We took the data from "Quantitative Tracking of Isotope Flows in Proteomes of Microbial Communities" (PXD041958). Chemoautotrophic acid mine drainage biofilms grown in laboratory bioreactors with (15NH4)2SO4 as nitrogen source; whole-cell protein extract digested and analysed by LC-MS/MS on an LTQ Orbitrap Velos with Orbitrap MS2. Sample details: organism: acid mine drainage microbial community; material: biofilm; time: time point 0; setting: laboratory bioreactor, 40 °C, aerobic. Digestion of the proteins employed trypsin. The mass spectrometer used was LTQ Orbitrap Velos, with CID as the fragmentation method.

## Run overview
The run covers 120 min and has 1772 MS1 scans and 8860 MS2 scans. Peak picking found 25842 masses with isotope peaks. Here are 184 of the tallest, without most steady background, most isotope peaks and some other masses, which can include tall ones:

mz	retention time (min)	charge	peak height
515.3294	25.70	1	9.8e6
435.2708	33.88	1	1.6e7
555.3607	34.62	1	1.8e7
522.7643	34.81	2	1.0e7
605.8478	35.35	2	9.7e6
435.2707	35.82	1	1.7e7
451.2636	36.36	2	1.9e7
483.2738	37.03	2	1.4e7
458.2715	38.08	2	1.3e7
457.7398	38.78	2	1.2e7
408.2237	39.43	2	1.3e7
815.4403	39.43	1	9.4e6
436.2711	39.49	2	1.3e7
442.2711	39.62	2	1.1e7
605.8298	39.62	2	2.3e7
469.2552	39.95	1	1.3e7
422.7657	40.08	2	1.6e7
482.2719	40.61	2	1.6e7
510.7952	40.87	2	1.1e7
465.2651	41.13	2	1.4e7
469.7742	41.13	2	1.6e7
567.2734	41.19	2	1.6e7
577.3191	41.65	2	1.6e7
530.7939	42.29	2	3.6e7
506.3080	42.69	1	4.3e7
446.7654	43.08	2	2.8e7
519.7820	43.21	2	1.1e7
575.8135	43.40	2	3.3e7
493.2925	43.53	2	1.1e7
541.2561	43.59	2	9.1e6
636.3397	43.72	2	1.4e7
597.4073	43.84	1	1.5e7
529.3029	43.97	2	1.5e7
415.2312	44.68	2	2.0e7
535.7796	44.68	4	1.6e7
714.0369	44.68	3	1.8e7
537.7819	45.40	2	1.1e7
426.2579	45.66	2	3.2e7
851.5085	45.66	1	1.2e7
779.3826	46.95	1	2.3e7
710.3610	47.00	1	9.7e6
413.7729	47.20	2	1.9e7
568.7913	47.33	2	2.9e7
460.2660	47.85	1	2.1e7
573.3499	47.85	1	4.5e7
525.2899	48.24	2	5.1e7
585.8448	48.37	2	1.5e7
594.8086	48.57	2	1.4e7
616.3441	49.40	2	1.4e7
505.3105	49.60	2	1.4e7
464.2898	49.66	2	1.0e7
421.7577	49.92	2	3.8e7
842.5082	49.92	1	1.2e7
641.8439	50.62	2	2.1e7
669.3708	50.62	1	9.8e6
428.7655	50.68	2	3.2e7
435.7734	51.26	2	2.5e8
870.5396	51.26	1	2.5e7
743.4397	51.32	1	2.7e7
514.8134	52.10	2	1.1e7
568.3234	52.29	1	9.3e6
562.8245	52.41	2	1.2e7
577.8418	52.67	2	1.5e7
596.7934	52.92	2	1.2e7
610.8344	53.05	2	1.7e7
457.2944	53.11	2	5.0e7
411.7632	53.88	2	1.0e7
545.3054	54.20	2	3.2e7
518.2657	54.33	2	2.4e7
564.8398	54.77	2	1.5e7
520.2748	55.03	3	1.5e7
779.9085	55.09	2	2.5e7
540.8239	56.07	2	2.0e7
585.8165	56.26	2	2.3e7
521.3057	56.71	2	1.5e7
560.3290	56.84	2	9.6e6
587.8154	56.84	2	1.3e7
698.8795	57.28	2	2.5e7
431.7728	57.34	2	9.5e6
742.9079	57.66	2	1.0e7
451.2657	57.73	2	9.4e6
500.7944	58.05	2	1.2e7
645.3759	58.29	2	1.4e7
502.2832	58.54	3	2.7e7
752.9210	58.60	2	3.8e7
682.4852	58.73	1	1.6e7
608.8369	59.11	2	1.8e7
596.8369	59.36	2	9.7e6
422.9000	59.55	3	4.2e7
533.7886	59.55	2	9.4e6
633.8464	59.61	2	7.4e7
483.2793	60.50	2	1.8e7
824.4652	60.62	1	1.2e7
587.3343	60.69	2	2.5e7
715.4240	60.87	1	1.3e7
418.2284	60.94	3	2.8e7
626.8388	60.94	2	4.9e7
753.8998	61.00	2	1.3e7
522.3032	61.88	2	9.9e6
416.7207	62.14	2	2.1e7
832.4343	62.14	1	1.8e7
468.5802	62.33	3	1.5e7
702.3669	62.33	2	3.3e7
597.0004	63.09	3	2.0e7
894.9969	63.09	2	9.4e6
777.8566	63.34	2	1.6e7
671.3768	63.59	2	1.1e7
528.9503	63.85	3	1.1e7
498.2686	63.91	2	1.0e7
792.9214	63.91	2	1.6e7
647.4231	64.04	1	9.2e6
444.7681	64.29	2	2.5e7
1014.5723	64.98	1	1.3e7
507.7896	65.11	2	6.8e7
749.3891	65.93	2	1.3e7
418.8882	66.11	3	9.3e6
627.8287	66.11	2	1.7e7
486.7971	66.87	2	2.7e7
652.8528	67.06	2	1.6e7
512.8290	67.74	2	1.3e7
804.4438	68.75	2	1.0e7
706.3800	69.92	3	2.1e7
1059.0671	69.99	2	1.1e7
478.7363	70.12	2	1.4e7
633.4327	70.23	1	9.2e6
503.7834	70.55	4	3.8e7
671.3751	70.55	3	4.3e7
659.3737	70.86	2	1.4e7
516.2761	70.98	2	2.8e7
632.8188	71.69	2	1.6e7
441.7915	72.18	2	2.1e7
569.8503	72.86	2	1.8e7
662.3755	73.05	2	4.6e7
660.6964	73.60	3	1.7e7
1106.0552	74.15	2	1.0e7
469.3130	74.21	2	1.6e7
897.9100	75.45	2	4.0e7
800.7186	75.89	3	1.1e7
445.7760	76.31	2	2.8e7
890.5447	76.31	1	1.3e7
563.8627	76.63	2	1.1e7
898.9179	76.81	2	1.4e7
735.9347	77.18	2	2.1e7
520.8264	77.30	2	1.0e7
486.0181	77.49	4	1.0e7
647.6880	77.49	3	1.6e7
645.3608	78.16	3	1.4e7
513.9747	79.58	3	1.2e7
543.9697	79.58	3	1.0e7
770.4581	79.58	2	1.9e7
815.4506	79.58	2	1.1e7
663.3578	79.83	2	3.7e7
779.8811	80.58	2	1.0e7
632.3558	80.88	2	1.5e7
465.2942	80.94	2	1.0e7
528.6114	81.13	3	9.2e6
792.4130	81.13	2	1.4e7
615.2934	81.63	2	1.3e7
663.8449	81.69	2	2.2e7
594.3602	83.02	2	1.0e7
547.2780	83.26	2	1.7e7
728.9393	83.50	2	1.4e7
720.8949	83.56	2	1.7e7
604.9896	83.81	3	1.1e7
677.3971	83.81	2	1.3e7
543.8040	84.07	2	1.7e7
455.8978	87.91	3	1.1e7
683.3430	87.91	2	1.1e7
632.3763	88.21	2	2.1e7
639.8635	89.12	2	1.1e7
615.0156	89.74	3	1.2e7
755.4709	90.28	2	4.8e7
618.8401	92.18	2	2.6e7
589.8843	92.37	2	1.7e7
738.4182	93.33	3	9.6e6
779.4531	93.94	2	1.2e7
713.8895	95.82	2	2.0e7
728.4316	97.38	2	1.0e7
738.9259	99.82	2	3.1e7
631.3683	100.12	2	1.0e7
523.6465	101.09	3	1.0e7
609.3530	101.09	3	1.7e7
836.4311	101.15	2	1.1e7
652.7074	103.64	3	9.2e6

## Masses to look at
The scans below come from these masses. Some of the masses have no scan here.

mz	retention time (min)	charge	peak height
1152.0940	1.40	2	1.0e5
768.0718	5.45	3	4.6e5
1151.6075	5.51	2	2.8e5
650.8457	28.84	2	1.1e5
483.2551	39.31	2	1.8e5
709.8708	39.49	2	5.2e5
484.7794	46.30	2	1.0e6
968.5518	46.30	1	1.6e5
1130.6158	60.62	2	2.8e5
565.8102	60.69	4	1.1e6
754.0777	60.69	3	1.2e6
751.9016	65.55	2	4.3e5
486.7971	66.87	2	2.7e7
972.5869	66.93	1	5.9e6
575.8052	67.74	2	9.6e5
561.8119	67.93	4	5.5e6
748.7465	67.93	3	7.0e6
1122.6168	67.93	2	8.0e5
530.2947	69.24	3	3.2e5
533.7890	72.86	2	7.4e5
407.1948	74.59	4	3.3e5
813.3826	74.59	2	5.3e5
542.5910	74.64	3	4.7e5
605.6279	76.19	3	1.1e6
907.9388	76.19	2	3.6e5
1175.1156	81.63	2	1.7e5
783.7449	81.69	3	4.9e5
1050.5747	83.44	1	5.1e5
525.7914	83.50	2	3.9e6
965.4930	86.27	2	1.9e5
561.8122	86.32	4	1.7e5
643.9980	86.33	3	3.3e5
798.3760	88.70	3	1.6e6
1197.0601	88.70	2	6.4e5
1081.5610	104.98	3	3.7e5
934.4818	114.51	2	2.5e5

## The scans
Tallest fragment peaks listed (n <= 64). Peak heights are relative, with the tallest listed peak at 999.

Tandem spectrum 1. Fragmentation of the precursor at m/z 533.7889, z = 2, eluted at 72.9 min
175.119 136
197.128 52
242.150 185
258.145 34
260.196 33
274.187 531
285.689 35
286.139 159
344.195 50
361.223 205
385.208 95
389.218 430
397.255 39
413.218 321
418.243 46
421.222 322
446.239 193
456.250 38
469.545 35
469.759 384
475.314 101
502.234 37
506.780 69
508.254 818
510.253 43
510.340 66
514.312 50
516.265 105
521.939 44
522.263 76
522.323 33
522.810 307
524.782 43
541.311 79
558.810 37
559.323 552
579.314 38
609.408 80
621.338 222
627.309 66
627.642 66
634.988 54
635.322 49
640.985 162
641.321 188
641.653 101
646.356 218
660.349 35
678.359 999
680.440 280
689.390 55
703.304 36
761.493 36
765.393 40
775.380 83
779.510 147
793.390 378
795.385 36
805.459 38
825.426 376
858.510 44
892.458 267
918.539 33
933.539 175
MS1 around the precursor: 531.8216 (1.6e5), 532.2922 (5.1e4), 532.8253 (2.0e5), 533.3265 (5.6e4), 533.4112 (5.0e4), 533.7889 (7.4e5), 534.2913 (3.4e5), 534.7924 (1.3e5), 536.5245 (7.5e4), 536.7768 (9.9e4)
Peak labels: 175.119 (y_1+) | 242.150 (b_3+) | 258.145 (int(GLS)) | 274.187 (y_2+) | 361.223 (a_4+) | 389.218 (b_4+) | 413.218 (y_7++) | 418.243 (a_5+) | 421.222 (y_3+) | 446.239 (b_5+) | 469.759 (y_8++) | 508.254 (y_4+) | 524.782 (precursor-H2O++) | 541.311 (b_6-H2O+) | 559.323 (b_6+) | 621.338 (y_5+) | 646.356 (b_7+) | 660.349 (y_6-H2O+) | 678.359 (y_6+) | 765.393 (a_8+) | 775.380 (b_8-H2O+) | 793.390 (b_8+) | 825.426 (y_7+) | 892.458 (b_9+)
Leading candidate: GALFGLSM(ox)VR [confident, 99%]

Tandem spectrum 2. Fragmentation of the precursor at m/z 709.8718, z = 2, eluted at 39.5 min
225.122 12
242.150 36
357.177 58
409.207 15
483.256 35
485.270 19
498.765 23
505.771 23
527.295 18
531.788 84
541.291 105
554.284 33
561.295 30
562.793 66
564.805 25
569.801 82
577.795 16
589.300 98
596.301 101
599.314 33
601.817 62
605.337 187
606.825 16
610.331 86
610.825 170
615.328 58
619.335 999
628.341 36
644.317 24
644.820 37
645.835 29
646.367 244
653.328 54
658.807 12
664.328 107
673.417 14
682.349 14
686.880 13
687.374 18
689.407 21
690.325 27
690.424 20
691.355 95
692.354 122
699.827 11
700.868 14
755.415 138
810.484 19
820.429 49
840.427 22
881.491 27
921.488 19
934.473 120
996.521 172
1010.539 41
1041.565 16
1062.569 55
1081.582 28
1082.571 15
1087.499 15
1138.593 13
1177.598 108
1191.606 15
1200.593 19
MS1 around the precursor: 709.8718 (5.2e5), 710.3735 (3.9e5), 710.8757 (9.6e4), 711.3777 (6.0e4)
Peak labels: 225.122 (b_2-NH3+) | 242.150 (b_2+) | 357.177 (b_3+) | 409.207 (y_4+) | 483.256 (int(PSAAGV)) | 485.270 (b_4+) | 505.771 (b_9++) | 531.788 (y_10++) | 541.291 (b_10++) | 569.801 (b_11++) | 589.300 (y_11++) | 599.314 (b_5+) | 610.331 (b_12-H2O++) | 610.825 (b_12-NH3++) | 619.335 (b_12++) | 644.820 (y_12-NH3++) | 653.328 (y_12++) | 664.328 (y_7+) | 700.868 (precursor-H2O++) | 755.415 (b_6+) | 820.429 (y_8+) | 921.488 (b_8-H2O+) | 934.473 (y_9+) | 1010.539 (b_9+) | 1062.569 (y_10+) | 1081.582 (b_10+) | 1138.593 (b_11+) | 1177.598 (y_11+)
Leading candidate: IQDKNRPSAAGVY [confident, 99%]

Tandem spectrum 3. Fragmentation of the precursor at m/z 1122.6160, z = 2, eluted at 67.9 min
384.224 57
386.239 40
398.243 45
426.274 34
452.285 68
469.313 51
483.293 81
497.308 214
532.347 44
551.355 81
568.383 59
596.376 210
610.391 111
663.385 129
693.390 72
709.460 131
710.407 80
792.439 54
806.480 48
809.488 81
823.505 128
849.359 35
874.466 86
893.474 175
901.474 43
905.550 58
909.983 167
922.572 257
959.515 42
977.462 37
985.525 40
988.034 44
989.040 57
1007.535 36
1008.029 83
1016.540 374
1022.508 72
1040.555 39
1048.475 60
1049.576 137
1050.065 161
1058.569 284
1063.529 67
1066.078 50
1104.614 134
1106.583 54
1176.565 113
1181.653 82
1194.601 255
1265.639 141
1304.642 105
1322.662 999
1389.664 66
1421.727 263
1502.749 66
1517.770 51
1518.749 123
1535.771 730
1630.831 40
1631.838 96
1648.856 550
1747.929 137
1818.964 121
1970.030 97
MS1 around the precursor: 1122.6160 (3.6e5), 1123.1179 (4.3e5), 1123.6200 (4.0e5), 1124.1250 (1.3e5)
Peak labels: 384.224 (int(INVG)) | 386.239 (y_3-H2O+) | 398.243 (int(AVIN)) | 426.274 (b_5+) | 469.313 (a_6+) | 497.308 (b_6+) | 532.347 (y_4+) | 568.383 (a_7+) | 596.376 (b_7+) | 663.385 (y_5+) | 709.460 (b_8+) | 806.480 (b_9-NH3+) | 823.505 (b_9+) | 874.466 (y_16++) | 893.474 (y_7+) | 901.474 (y_17-NH3++) | 905.550 (b_10-NH3+) | 909.983 (y_17++) | 922.572 (b_10+) | 959.515 (y_18++) | 985.525 (b_20++) | 988.034 (y_19++) | 1007.535 (y_20-H2O++) | 1008.029 (y_20-NH3++) | 1016.540 (y_20++) | 1022.508 (y_8+) | 1040.555 (b_21-H2O++) | 1066.078 (y_21++) | 1194.601 (y_10+) | 1265.639 (y_11+) | 1304.642 (y_12-H2O+) | 1322.662 (y_12+) | 1421.727 (y_13+) | 1517.770 (y_14-H2O+) | 1518.749 (y_14-NH3+) | 1535.771 (y_14+) | 1630.831 (y_15-H2O+) | 1631.838 (y_15-NH3+) | 1648.856 (y_15+) | 1747.929 (y_16+) | 1818.964 (y_17+) | 1970.030 (b_20+)
Leading candidate: IVGGVAVINVGAATETEMKEKK [confident, 99%]

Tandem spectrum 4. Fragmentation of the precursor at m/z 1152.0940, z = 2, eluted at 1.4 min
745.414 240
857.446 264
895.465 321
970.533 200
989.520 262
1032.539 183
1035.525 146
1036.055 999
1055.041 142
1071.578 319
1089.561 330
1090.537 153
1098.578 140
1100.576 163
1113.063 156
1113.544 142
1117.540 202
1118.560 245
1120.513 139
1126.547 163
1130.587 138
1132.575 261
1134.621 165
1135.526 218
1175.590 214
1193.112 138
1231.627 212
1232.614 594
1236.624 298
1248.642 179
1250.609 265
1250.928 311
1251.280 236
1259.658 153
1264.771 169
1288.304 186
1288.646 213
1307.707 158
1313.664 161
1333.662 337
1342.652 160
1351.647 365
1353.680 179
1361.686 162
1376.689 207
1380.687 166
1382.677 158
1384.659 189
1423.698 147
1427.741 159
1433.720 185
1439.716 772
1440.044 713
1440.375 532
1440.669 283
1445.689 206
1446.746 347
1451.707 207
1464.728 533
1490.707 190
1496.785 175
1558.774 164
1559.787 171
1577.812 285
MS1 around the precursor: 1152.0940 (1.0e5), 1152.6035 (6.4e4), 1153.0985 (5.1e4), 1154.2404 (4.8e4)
Peak labels: 745.414 (y_7+) | 857.446 (b_8+) | 970.533 (b_9+) | 989.520 (y_9+) | 1071.578 (b_10+) | 1100.576 (y_10-H2O+) | 1118.560 (y_10+) | 1175.590 (y_11+) | 1232.614 (y_12+) | 1333.662 (y_13+) | 1445.689 (b_14+) | 1446.746 (y_14+) | 1558.774 (b_15+) | 1559.787 (b_15+ isotope)
Leading candidate: AMLEDIAILTGGQ(deam)MIAEDLGLK [leaning, 65%]

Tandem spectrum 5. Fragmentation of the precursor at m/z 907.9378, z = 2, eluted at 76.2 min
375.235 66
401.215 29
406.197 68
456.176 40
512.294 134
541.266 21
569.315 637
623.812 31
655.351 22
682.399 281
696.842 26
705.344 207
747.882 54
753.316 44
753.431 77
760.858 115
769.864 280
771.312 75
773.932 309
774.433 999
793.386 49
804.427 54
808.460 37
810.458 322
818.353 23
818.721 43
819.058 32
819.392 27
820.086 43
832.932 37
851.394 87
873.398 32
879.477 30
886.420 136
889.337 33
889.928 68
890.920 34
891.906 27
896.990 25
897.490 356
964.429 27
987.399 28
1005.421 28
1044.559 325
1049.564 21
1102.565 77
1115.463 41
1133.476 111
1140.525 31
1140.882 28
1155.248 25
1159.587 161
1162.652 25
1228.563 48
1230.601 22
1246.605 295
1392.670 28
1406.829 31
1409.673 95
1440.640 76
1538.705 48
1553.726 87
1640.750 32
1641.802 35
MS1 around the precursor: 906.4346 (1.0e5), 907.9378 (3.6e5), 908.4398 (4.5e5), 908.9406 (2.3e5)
Peak labels: 375.235 (y_3+) | 406.197 (b_3+) | 456.176 (int(YEY)) | 512.294 (y_4+) | 569.315 (y_5+) | 623.812 (y_12++) | 682.399 (y_6+) | 705.344 (y_13++) | 753.431 (y_7+) | 760.858 (y_14-H2O++) | 769.864 (y_14++) | 771.312 (b_6+) | 810.458 (y_8+) | 851.394 (y_15++) | 879.477 (y_9-H2O+) | 897.490 (y_9+) | 1005.421 (b_8+) | 1044.559 (y_10+) | 1115.463 (b_10-H2O+) | 1133.476 (b_10+) | 1159.587 (y_11+) | 1246.605 (y_12+) | 1409.673 (y_13+) | 1440.640 (b_13+) | 1553.726 (b_14+) | 1640.750 (b_15+)
Leading candidate: IYEYSDFSGAIGHLSR [confident, 99%]

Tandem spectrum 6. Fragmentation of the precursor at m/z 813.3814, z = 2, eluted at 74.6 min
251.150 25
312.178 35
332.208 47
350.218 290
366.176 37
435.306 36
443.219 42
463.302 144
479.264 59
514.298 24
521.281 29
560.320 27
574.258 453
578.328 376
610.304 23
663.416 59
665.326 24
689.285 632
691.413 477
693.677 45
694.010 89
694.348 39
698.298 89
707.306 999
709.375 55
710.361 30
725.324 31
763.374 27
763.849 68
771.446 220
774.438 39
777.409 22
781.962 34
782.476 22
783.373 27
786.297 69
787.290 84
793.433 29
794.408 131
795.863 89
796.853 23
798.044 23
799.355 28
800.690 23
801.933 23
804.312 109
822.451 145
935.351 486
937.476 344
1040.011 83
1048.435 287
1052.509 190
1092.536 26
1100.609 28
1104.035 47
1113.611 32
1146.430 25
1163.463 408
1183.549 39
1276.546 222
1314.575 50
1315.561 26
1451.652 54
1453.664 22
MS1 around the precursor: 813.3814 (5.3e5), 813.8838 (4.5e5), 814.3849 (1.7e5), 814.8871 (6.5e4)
Peak labels: 251.150 (int(LH)) | 312.178 (y_2+) | 332.208 (b_3-H2O+) | 350.218 (b_3+) | 366.176 (int(HLD)) | 435.306 (a_4+) | 443.219 (y_3+) | 463.302 (b_4+) | 479.264 (int(LHLD)) | 560.320 (b_5-H2O+) | 574.258 (y_4+) | 578.328 (b_5+) | 663.416 (a_6+) | 689.285 (y_5+) | 691.413 (b_6+) | 698.298 (y_11-H2O++) | 707.306 (y_11++) | 763.849 (y_12++) | 786.297 (y_6-H2O+) | 787.290 (y_6-NH3+) | 804.312 (y_6+) | 822.451 (b_7+) | 935.351 (y_7+) | 937.476 (b_8+) | 1048.435 (y_8+) | 1052.509 (b_9+) | 1146.430 (y_9-NH3+) | 1163.463 (y_9+) | 1183.549 (b_10+) | 1276.546 (y_10+) | 1451.652 (b_12+)
Leading candidate: VLHLDIMN(deam)DMMHR [confident, 99%]

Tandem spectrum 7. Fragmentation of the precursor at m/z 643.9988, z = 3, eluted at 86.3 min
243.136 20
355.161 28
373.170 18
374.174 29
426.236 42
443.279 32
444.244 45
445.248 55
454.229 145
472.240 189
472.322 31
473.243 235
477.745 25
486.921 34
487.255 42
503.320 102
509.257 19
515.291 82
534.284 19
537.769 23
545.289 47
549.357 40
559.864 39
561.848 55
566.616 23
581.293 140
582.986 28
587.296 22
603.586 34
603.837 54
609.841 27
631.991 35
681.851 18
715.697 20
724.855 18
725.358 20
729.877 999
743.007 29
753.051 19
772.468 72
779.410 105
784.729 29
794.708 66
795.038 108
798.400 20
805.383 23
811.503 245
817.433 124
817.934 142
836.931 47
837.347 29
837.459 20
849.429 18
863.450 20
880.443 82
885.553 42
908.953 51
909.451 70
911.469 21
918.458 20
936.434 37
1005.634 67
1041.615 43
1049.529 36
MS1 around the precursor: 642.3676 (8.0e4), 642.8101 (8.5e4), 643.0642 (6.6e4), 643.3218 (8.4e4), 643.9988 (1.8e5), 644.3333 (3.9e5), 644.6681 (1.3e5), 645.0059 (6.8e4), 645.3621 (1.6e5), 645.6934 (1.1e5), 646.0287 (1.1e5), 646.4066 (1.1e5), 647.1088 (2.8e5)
Peak labels: 355.161 (b_4-H2O+) | 373.170 (b_4+) | 444.244 (a_5+) | 454.229 (b_5-H2O+) | 472.240 (b_5+) | 477.745 (y_10++) | 534.284 (y_11++) | 587.296 (y_17+++) | 729.877 (y_14++) | 779.410 (y_15++) | 836.931 (y_16++) | 880.443 (y_17++) | 908.953 (y_18++) | 909.451 (y_18++ isotope)
Leading candidate: LGSDVPFFLGEAHAVASGR [fairly confident, 90%]

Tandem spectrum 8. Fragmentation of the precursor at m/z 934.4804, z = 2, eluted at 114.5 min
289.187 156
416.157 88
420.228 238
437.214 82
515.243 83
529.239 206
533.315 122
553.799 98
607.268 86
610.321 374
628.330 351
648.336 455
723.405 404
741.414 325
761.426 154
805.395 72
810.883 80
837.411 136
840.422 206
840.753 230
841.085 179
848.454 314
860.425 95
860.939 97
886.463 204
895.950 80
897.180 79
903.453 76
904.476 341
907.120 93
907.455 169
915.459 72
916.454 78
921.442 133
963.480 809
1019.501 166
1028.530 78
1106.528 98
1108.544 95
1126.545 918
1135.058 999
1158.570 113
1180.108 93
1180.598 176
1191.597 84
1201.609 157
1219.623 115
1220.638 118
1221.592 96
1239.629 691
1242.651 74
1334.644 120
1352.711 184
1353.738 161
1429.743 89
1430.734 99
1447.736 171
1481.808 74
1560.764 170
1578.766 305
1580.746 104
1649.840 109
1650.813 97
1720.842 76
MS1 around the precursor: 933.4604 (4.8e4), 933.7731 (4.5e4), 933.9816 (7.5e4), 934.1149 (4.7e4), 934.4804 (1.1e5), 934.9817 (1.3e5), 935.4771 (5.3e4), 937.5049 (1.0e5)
Peak labels: 289.187 (y_3+) | 420.228 (y_4+) | 515.243 (b_5+) | 533.315 (y_5+) | 610.321 (b_6-H2O+) | 628.330 (b_6+) | 648.336 (y_6+) | 723.405 (b_7-H2O+) | 741.414 (b_7+) | 761.426 (y_7+) | 848.454 (y_8+) | 886.463 (b_8-H2O+) | 904.476 (b_8+) | 963.480 (y_9+) | 1019.501 (b_9+) | 1106.528 (b_10+) | 1108.544 (y_10-H2O+) | 1126.545 (y_10+) | 1201.609 (b_11-H2O+) | 1219.623 (b_11+) | 1239.629 (y_11+) | 1334.644 (b_12+) | 1352.711 (y_12+) | 1447.736 (b_13+) | 1560.764 (b_14-H2O+) | 1578.766 (b_14+) | 1720.842 (b_16+)
Leading candidate: SVAEQILYDSLDLMAAK with an M+1 precursor [confident, 99%]

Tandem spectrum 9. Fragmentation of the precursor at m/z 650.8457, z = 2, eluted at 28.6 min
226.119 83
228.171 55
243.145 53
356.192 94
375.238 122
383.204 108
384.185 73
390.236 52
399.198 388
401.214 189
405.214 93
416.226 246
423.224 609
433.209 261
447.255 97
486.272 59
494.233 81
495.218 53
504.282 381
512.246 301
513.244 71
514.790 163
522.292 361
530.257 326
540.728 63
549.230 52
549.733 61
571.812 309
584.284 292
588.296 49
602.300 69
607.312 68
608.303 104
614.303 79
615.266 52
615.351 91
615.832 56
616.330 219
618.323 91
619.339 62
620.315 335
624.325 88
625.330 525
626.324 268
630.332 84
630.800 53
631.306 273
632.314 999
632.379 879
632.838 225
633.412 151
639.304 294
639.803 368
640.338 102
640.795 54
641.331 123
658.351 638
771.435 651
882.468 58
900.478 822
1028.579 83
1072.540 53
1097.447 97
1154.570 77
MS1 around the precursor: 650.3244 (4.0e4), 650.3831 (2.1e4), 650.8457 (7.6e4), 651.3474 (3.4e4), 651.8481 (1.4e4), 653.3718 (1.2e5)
Peak labels: 383.204 (b_4-H2O+) | 384.185 (b_4-NH3+) | 390.236 (y_4+) | 401.214 (b_4+) | 447.255 (y_5+) | 512.246 (b_5-H2O+) | 514.790 (y_10++) | 530.257 (b_5+) | 571.812 (y_11++) | 625.330 (b_6-H2O+) | 640.338 (y_7-H2O+) | 641.331 (y_7-NH3+) | 658.351 (y_7+) | 771.435 (y_8+) | 882.468 (y_9-H2O+) | 900.478 (y_9+) | 1028.579 (y_10+) | 1154.570 (b_12+)
Leading candidate: ASNKEIPNGTAAK [confident, 99%]

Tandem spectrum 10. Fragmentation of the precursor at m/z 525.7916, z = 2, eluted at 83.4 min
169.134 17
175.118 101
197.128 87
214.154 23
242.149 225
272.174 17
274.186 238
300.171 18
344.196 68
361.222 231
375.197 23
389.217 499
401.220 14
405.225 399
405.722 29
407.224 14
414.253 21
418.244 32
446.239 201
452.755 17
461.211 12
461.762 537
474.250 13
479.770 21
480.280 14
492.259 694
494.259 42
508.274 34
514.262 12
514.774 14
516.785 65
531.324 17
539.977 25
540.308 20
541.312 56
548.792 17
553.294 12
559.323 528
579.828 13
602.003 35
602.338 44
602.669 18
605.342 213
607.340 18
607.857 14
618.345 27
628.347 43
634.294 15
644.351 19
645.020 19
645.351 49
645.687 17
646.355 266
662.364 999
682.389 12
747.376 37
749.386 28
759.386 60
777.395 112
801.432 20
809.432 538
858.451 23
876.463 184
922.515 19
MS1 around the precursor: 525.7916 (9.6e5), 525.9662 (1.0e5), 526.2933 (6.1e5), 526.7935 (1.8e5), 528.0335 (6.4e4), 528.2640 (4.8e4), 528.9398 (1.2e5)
Relative to scan 1, this peptide measures about 15.99 Da lighter. Shared peaks include scan 1's b_3+, b_4+, b_5+, b_6+, b_7+, y_1+ and y_2+. Moved by the same mass: scan 1's b_8+ to 777.395, b_9+ to 876.463, y_3+ to 405.225, y_4+ to 492.259, y_5+ to 605.342.
Peak labels: 175.118 (y_1+) | 214.154 (a_3+) | 242.149 (b_3+) | 274.186 (y_2+) | 361.222 (a_4+) | 389.217 (b_4+) | 405.225 (y_3+) | 418.244 (a_5+) | 446.239 (b_5+) | 452.755 (y_8-H2O++) | 461.762 (y_8++) | 474.250 (y_4-H2O+) | 492.259 (y_4+) | 516.785 (precursor-H2O++) | 531.324 (a_6+) | 541.312 (b_6-H2O+) | 559.323 (b_6+) | 605.342 (y_5+) | 628.347 (b_7-H2O+) | 644.351 (y_6-H2O+) | 646.355 (b_7+) | 662.364 (y_6+) | 759.386 (b_8-H2O+) | 777.395 (b_8+) | 809.432 (y_7+) | 858.451 (b_9-H2O+) | 876.463 (b_9+) | 922.515 (y_8+)
Leading candidate: GALFGLSMVR [confident, 99%]

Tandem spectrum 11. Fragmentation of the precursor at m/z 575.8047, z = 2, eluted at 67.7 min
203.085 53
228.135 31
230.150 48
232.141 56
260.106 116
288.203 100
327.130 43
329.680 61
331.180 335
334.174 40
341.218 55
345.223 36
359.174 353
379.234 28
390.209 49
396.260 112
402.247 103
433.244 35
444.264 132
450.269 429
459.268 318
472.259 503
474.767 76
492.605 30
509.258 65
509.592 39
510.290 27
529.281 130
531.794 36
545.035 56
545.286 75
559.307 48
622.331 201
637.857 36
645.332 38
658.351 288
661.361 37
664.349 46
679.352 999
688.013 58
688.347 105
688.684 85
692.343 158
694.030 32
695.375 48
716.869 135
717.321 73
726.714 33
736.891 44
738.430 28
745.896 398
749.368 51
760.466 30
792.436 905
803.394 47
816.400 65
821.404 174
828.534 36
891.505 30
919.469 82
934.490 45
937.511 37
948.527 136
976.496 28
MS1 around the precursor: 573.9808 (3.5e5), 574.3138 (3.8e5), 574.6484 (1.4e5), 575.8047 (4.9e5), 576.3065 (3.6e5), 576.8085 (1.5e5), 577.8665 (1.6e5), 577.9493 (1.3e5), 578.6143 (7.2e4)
Peak labels: 203.085 (b_2+) | 228.135 (int(AGV)) | 232.141 (y_2+) | 260.106 (b_3+) | 331.180 (a_4+) | 334.174 (int(LGY)) | 341.218 (int(AGVL)) | 345.223 (y_3+) | 359.174 (b_4+) | 402.247 (y_4+) | 433.244 (int(VLGY)) | 444.264 (a_5+) | 459.268 (y_5+) | 472.259 (b_5+) | 474.767 (y_10++) | 510.290 (y_11++) | 529.281 (b_6+) | 622.331 (y_6+) | 664.349 (a_7+) | 679.352 (y_7+) | 692.343 (b_7+) | 749.368 (b_8+) | 792.436 (y_8+) | 891.505 (y_9+) | 919.469 (b_10+) | 948.527 (y_10+) | 976.496 (b_11+)
Leading candidate: MAGVLGYGGIGR [confident, 99%]

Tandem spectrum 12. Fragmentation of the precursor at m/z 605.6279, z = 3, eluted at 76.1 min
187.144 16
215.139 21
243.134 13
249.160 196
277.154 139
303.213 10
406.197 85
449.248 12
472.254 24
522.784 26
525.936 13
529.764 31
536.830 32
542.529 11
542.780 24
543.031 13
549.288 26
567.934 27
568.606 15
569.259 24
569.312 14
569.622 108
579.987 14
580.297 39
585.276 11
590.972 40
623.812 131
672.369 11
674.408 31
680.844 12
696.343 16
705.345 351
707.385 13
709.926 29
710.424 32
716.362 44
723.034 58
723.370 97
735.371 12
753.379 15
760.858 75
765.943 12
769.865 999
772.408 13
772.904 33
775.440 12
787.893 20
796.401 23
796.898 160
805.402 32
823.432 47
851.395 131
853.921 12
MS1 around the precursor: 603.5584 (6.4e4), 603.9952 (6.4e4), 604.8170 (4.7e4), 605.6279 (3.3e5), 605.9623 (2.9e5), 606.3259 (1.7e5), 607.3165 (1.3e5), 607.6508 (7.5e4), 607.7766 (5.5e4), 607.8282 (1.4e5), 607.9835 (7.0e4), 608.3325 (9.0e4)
The same neutral mass as scan 5, in a different charge state and at about the same time. The peaks in common include that scan's b_3+, y_5+, y_12++, y_13++, y_14++ and y_15++.
Peak labels: 249.160 (a_2+) | 277.154 (b_2+) | 406.197 (b_3+) | 449.248 (y_9++) | 522.784 (y_10++) | 567.934 (y_15+++) | 569.259 (b_4+) | 569.312 (y_5+) | 580.297 (y_11++) | 623.812 (y_12++) | 696.343 (y_13-H2O++) | 705.345 (y_13++) | 760.858 (y_14-H2O++) | 769.865 (y_14++) | 851.395 (y_15++)
Leading candidate: IYEYSDFSGAIGHLSR [confident, 99%]

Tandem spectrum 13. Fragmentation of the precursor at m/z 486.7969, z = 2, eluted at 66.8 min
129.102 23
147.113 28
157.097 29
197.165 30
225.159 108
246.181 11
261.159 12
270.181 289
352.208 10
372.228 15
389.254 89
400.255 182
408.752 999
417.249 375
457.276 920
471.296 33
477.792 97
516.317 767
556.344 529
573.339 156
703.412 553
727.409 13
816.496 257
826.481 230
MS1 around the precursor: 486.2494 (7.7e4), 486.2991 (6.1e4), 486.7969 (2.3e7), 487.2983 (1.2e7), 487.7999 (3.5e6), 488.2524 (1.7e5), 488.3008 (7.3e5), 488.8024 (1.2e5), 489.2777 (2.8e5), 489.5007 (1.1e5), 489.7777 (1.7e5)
Peak labels: 129.102 (a_2+) | 147.113 (y_1+) | 157.097 (b_2+) | 246.181 (y_2+) | 261.159 (int(LF)) | 270.181 (b_3+) | 352.208 (y_7++) | 389.254 (a_4+) | 400.255 (y_4+) | 408.752 (y_8++) | 417.249 (b_4+) | 457.276 (y_5+) | 477.792 (precursor-H2O++) | 516.317 (b_5+) | 556.344 (y_6+) | 573.339 (b_6+) | 703.412 (y_7+) | 727.409 (b_8+) | 816.496 (y_8+) | 826.481 (b_9+)
Leading candidate: GVLFVGPGVK [confident, 99%]

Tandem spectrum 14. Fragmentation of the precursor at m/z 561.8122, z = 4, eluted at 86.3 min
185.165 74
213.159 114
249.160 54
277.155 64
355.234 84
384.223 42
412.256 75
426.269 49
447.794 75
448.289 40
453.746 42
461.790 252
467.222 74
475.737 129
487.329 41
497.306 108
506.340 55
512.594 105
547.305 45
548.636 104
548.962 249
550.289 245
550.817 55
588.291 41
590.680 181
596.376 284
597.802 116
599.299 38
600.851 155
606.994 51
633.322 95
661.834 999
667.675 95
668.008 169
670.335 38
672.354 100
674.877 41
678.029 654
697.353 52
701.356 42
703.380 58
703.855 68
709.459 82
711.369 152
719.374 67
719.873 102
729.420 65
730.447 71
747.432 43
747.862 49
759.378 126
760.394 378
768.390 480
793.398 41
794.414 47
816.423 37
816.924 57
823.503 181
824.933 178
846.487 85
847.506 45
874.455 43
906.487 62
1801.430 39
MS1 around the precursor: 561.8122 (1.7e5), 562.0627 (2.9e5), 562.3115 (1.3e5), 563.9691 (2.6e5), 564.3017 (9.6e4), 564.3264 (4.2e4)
The same neutral mass as scan 3, at another charge, but 18 min later. Shared peaks include scan 3's b_5+, b_6+, b_7+, b_8+ and b_9+.
Peak labels: 185.165 (a_2+) | 213.159 (b_2+) | 384.223 (int(INVG)) | 426.269 (b_5+) | 497.306 (b_6+) | 512.594 (y_14+++) | 550.289 (y_15+++) | 596.376 (b_7+) | 597.802 (y_10++) | 606.994 (y_17+++) | 633.322 (y_11++) | 661.834 (y_12++) | 678.029 (y_20+++) | 709.459 (b_8+) | 711.369 (y_13++) | 759.378 (y_14-H2O++) | 768.390 (y_14++) | 816.423 (y_15-NH3++) | 816.924 (y_15-NH3++ isotope) | 823.503 (b_9+) | 824.933 (y_15++)
Leading candidate: IVGGVAVINVGAATETEMKEKK [fairly confident, 90%]

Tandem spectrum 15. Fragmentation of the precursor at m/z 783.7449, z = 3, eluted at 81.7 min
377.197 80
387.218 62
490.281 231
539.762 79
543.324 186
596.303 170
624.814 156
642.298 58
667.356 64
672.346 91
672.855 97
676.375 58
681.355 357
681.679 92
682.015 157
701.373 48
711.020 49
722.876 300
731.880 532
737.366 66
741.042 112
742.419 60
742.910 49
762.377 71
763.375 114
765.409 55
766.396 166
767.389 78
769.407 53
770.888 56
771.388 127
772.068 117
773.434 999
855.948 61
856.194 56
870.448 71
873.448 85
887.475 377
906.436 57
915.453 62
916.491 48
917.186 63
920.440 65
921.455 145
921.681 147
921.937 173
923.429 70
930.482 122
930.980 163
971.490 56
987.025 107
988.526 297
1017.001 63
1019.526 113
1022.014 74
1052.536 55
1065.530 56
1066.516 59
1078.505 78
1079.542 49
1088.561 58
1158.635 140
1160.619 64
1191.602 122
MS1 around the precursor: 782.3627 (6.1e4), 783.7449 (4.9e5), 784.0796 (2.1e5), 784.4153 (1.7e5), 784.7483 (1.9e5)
Peak labels: 377.197 (y_3+) | 387.218 (y_7++) | 490.281 (y_4+) | 539.762 (b_10++) | 596.303 (b_11++) | 624.814 (b_12++) | 672.346 (b_13-H2O++) | 676.375 (y_6+) | 681.355 (b_13++) | 722.876 (b_14-H2O++) | 731.880 (b_14++) | 773.434 (y_7+) | 870.448 (y_8-NH3+) | 887.475 (y_8+) | 915.453 (b_9+) | 930.482 (b_18++) | 930.980 (b_18++ isotope) | 971.490 (y_9-NH3+) | 987.025 (b_19++) | 988.526 (y_9+) | 1052.536 (b_20++) | 1078.505 (b_10+) | 1079.542 (b_21-NH3++) | 1158.635 (y_11+) | 1191.602 (b_11+)
Leading candidate: DQSGKIASQYLGLTNPSVIMAR [confident, 99%]

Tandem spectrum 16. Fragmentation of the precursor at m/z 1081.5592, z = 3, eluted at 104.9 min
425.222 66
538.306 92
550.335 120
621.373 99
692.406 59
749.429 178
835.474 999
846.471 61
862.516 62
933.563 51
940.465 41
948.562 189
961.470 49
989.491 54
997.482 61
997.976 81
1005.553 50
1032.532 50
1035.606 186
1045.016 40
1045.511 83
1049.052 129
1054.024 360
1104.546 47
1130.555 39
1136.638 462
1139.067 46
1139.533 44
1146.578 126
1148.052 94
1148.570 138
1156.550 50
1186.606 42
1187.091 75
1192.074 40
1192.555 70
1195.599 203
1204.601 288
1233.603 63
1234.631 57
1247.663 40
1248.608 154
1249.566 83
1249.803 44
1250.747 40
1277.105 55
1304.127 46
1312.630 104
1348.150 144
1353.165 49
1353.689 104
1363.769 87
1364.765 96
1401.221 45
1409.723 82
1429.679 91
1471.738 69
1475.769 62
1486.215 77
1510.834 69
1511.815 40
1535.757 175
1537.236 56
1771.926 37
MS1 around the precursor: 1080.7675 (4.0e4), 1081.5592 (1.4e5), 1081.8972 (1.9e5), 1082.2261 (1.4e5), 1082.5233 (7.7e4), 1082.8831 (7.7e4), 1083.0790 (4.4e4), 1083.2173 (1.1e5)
Peak labels: 425.222 (y_3+) | 538.306 (y_4+) | 835.474 (y_7+) | 846.471 (b_8+) | 940.465 (b_18++) | 948.562 (y_8+) | 997.482 (b_19++) | 997.976 (b_19++ isotope) | 1032.532 (b_10+) | 1035.606 (y_9+) | 1045.016 (b_20-H2O++) | 1045.511 (b_20-NH3++) | 1049.052 (y_19++) | 1054.024 (b_20++) | 1104.546 (b_21++) | 1136.638 (y_10+) | 1139.067 (b_22-H2O++) | 1139.533 (b_22-NH3++) | 1146.578 (b_11+) | 1148.052 (b_22++) | 1195.599 (b_23-H2O++) | 1204.601 (b_23++) | 1363.769 (y_12+) | 1364.765 (y_12+ isotope) | 1401.221 (b_27-NH3++) | 1409.723 (b_27++) | 1471.738 (b_14+) | 1510.834 (y_13+) | 1771.926 (y_16+)
Leading candidate: ISFGKVDVDANPEVSSSFNITSIPTVIMFK [fairly confident, 90%]

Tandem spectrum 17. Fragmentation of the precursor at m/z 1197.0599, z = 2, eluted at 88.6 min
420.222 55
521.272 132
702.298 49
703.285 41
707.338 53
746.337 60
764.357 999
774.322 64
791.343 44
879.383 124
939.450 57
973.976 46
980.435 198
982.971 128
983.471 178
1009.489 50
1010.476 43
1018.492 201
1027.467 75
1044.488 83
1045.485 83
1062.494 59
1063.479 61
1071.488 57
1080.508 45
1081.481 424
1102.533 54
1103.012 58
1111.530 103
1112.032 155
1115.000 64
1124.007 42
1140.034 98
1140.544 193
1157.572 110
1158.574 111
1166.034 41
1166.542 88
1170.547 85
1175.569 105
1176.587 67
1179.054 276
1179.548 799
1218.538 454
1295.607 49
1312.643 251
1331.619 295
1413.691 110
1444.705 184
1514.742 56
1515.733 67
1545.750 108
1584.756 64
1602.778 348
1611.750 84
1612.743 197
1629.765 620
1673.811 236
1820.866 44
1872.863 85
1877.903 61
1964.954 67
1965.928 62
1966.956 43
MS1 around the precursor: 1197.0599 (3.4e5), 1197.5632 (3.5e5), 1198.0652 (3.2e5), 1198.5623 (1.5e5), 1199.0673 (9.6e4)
Peak labels: 420.222 (y_3+) | 521.272 (y_4+) | 702.298 (b_7-H2O+) | 703.285 (b_7-NH3+) | 707.338 (y_6+) | 746.337 (y_7-H2O+) | 764.357 (y_7+) | 774.322 (b_8-NH3+) | 791.343 (b_8+) | 879.383 (y_8+) | 939.450 (y_18++) | 973.976 (y_19-H2O++) | 980.435 (y_9+) | 982.971 (y_19++) | 983.471 (y_19++ isotope) | 1009.489 (y_20-H2O++) | 1018.492 (y_20++) | 1044.488 (b_11-H2O+) | 1045.485 (b_11-NH3+) | 1062.494 (b_11+) | 1063.479 (y_10-H2O+) | 1071.488 (b_21-H2O++) | 1080.508 (b_21++) | 1081.481 (y_10+) | 1102.533 (y_21-H2O++) | 1103.012 (y_21-NH3++) | 1111.530 (y_21++) | 1112.032 (y_21++ isotope) | 1115.000 (b_22-H2O++) | 1124.007 (b_22++) | 1140.034 (y_22++) | 1140.544 (y_22++ isotope) | 1157.572 (b_12-H2O+) | 1158.574 (b_12-NH3+) | 1175.569 (b_12+) | 1218.538 (y_11+) | 1295.607 (b_13-NH3+) | 1312.643 (b_13+) | 1331.619 (y_12+) | 1413.691 (b_14+) | 1444.705 (y_13+) | 1514.742 (b_15+) | 1515.733 (b_15+ isotope) | 1545.750 (y_14+) | 1584.756 (y_15-H2O+) | 1602.778 (y_15+) | 1611.750 (b_16-H2O+) | 1612.743 (b_16-NH3+) | 1629.765 (b_16+) | 1673.811 (y_16+) | 1820.866 (y_17+) | 1872.863 (b_19+) | 1877.903 (y_18+) | 1964.954 (y_19+)
Leading candidate: NGWASGFAGTLLHTTDGGETWSK [confident, 99%]

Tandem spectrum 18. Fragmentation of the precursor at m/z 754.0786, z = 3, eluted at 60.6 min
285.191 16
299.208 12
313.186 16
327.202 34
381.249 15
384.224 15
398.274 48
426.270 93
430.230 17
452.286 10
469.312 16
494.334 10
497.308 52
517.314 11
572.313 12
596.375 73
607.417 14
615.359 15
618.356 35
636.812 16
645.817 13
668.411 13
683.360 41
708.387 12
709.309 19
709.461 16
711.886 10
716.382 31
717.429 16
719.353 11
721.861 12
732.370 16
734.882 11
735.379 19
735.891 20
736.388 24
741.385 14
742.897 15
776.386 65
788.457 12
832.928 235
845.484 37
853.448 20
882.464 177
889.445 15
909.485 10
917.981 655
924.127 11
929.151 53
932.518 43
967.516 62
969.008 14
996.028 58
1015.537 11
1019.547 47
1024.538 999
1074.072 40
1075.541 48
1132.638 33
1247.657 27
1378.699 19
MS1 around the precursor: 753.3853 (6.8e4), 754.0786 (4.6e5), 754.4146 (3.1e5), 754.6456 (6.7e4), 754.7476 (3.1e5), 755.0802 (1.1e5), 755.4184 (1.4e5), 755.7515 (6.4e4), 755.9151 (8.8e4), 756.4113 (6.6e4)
Relative to scan 14, this peptide measures about 15.99 Da heavier. Shared peaks include scan 14's b_5+, b_6+, b_7+ and b_8+. Shifted by that mass, divided by the ion's charge: that scan's y_14++ to 776.386, y_15++ to 832.928, y_20+++ to 683.360.
Peak labels: 299.208 (a_4+) | 313.186 (int(VGGV)) | 327.202 (b_4+) | 384.224 (int(INVG)) | 398.274 (a_5+) | 426.270 (b_5+) | 469.312 (a_6+) | 497.308 (b_6+) | 596.375 (b_7+) | 683.360 (y_20+++) | 709.461 (b_8+) | 716.382 (y_21+++) | 776.386 (y_14++) | 832.928 (y_15++) | 882.464 (y_16++) | 917.981 (y_17++) | 967.516 (y_18++) | 996.028 (y_19++) | 1015.537 (y_20-H2O++) | 1024.538 (y_20++) | 1074.072 (y_21++)
Leading candidate: IVGGVAVINVGAATETEM(ox)KEKK [fairly confident, 90%]

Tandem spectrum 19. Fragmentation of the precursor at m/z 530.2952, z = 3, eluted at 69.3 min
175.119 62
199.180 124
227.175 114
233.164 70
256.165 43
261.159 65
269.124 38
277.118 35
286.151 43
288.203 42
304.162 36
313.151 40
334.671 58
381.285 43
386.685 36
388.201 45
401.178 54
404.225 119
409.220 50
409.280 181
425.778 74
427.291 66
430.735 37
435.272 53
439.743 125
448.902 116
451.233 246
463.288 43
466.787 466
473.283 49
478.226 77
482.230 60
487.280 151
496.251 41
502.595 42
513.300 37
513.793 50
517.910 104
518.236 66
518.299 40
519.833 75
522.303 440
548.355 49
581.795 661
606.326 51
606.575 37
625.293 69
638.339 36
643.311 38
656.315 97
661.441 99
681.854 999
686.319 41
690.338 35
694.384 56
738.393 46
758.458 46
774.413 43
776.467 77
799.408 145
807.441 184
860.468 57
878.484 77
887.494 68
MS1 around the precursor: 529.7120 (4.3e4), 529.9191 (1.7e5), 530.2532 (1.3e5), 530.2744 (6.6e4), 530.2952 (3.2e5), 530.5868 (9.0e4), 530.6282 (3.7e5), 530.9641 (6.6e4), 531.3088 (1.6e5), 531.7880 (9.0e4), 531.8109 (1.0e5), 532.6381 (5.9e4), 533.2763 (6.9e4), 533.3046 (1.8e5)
Peak labels: 175.119 (y_1+) | 199.180 (a_2+) | 227.175 (b_2+) | 409.220 (y_3+) | 409.280 (b_4-H2O+) | 427.291 (b_4+) | 581.795 (y_11++) | 638.339 (y_12++) | 681.854 (y_13++) | 738.393 (y_14++)
Leading candidate: ILSLPGGKQ(deam)EGVFSR [tentative, 55%]

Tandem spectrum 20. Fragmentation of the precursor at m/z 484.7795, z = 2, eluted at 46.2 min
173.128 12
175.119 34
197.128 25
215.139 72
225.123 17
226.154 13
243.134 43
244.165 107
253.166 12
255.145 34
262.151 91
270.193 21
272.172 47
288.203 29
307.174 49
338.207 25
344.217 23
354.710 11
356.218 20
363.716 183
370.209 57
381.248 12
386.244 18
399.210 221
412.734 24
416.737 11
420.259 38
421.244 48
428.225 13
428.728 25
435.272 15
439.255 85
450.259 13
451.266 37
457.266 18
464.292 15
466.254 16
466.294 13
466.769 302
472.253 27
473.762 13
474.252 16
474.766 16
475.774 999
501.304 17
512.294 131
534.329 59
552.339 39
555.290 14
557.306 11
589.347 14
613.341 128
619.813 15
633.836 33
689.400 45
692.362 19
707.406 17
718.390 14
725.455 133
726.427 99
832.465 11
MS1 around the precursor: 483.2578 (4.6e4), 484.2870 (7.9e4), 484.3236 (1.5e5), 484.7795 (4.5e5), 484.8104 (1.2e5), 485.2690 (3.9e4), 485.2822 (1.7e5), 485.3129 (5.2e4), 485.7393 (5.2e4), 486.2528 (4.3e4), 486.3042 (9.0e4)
Peak labels: 175.119 (y_1+) | 215.139 (a_2+) | 225.123 (b_2-H2O+) | 243.134 (b_2+) | 262.151 (y_2+) | 307.174 (y_5++) | 338.207 (b_3-H2O+) | 354.710 (y_6-H2O++) | 356.218 (b_3+) | 363.716 (y_6++) | 399.210 (y_3+) | 420.259 (y_7++) | 439.255 (b_4-H2O+) | 457.266 (b_4+) | 475.774 (precursor-H2O++) | 512.294 (y_4+) | 552.339 (b_5-H2O+) | 613.341 (y_5+) | 689.400 (b_6-H2O+) | 707.406 (b_6+) | 726.427 (y_6+)
Leading candidate: EILTIHSR [confident, 99%]

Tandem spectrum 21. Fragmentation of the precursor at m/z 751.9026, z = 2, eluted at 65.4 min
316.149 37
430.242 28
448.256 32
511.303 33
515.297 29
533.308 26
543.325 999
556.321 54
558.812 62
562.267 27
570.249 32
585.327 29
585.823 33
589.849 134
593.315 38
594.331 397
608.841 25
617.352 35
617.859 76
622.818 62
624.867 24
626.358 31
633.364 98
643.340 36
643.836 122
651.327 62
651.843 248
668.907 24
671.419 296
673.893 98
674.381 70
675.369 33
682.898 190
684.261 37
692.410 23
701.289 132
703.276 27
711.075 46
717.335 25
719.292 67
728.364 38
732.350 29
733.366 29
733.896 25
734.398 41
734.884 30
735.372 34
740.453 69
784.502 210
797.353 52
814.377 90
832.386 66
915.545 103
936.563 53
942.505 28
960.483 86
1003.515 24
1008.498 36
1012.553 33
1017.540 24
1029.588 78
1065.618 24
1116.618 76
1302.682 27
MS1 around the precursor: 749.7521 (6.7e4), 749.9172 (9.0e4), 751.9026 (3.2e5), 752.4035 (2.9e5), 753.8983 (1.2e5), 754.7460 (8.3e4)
Peak labels: 316.149 (b_3+) | 515.297 (y_9++) | 543.325 (y_5+) | 558.812 (y_10++) | 570.249 (b_6-H2O+) | 585.327 (y_11-H2O++) | 585.823 (y_11-NH3++) | 594.331 (y_11++) | 651.843 (y_12++) | 671.419 (y_6+) | 701.289 (b_7-H2O+) | 784.502 (y_7+) | 814.377 (b_8-H2O+) | 832.386 (b_8+) | 915.545 (y_8+) | 960.483 (b_9+) | 1012.553 (y_9-NH3+) | 1029.588 (y_9+) | 1116.618 (y_10+) | 1302.682 (y_12+)
Leading candidate: SIDASNMLKPALSR [confident, 99%]

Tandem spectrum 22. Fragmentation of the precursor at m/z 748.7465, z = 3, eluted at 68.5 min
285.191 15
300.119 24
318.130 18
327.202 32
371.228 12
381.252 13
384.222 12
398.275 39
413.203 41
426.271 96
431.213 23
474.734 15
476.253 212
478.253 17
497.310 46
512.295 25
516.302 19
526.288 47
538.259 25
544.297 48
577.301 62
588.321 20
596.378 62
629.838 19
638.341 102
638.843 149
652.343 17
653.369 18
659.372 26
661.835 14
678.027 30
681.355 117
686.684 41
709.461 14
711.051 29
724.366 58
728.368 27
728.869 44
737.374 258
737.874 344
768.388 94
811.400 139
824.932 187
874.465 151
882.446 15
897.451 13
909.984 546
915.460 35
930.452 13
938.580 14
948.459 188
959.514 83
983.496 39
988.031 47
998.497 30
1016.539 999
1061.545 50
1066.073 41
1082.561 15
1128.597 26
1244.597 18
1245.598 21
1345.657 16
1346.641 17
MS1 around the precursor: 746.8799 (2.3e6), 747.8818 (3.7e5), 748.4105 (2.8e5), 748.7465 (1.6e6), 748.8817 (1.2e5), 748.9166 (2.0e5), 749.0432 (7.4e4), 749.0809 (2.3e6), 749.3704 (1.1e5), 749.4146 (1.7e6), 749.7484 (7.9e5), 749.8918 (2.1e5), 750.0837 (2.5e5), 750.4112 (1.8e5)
Same neutral mass as scan 3, in a different charge state. The peaks in common include scan 3's b_7+, b_8+, y_16++, y_17++, y_18++, y_19++, y_20++ and y_21++.
Peak labels: 327.202 (b_4+) | 384.222 (int(INVG)) | 398.275 (a_5+) | 426.271 (b_5+) | 497.310 (b_6+) | 596.378 (b_7+) | 661.835 (y_12++) | 678.027 (y_20+++) | 709.461 (b_8+) | 711.051 (y_21+++) | 768.388 (y_14++) | 824.932 (y_15++) | 874.465 (y_16++) | 909.984 (y_17++) | 959.514 (y_18++) | 988.031 (y_19++) | 1016.539 (y_20++) | 1066.073 (y_21++)
Leading candidate: IVGGVAVINVGAATETEMKEKK [fairly confident, 90%]

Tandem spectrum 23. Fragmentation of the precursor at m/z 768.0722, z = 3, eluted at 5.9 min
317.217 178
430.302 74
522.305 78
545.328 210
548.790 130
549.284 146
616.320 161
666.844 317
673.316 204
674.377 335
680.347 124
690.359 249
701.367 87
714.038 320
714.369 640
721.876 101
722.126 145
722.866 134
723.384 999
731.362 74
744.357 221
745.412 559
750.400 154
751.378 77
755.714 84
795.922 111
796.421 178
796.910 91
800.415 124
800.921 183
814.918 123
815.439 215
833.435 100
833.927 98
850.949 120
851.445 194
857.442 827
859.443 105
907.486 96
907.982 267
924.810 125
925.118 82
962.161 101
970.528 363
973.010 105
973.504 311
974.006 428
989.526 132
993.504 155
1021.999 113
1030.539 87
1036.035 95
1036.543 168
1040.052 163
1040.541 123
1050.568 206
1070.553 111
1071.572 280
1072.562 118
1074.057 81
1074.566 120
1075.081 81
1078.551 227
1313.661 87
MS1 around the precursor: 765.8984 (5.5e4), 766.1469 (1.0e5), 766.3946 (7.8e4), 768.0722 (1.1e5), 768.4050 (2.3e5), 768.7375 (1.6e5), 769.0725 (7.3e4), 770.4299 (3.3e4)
Peak labels: 317.217 (y_3+) | 430.302 (y_4+) | 545.328 (y_5+) | 616.320 (y_12++) | 666.844 (y_13++) | 673.316 (b_6+) | 674.377 (y_6+) | 723.384 (y_14++) | 744.357 (b_7+) | 745.412 (y_7+) | 815.439 (y_16++) | 857.442 (b_8+) | 970.528 (b_9+) | 989.526 (y_9+) | 1050.568 (y_20++) | 1071.572 (b_10+)
Leading candidate: AMLEDIAILTGGQMIAEDLGLK [confident, 99%]

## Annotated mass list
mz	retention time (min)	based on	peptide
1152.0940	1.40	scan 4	AMLEDIAILTGGQ(deam)MIAEDLGLK (uncertain)
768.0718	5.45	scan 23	AMLEDIAILTGGQMIAEDLGLK
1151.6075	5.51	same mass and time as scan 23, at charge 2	AMLEDIAILTGGQMIAEDLGLK
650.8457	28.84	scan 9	ASNKEIPNGTAAK
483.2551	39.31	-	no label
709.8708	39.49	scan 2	IQDKNRPSAAGVY
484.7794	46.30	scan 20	EILTIHSR
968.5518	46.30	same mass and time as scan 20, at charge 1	EILTIHSR
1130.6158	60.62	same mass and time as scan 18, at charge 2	IVGGVAVINVGAATETEM(ox)KEKK
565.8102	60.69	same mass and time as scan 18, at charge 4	IVGGVAVINVGAATETEM(ox)KEKK
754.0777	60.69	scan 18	IVGGVAVINVGAATETEM(ox)KEKK
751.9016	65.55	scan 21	SIDASNMLKPALSR
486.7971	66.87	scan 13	GVLFVGPGVK
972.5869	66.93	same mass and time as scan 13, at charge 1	GVLFVGPGVK
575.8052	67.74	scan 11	MAGVLGYGGIGR
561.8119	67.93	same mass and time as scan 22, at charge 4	IVGGVAVINVGAATETEMKEKK
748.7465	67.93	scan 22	IVGGVAVINVGAATETEMKEKK
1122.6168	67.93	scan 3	IVGGVAVINVGAATETEMKEKK
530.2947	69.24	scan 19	ILSLPGGKQ(deam)EGVFSR (uncertain)
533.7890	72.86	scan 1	GALFGLSM(ox)VR
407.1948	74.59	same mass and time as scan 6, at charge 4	VLHLDIMN(deam)DMMHR
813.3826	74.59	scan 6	VLHLDIMN(deam)DMMHR
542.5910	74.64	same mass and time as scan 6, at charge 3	VLHLDIMN(deam)DMMHR
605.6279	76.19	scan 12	IYEYSDFSGAIGHLSR
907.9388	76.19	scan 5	IYEYSDFSGAIGHLSR
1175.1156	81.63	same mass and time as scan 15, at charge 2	DQSGKIASQYLGLTNPSVIMAR
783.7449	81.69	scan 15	DQSGKIASQYLGLTNPSVIMAR
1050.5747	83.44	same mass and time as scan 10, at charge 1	GALFGLSMVR
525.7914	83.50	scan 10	GALFGLSMVR
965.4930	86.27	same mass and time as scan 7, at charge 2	LGSDVPFFLGEAHAVASGR
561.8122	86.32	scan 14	IVGGVAVINVGAATETEMKEKK
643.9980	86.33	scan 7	LGSDVPFFLGEAHAVASGR
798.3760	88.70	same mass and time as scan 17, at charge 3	NGWASGFAGTLLHTTDGGETWSK
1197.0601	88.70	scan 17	NGWASGFAGTLLHTTDGGETWSK
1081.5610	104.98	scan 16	ISFGKVDVDANPEVSSSFNITSIPTVIMFK
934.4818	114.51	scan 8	SVAEQILYDSLDLMAAK with an M+1 precursor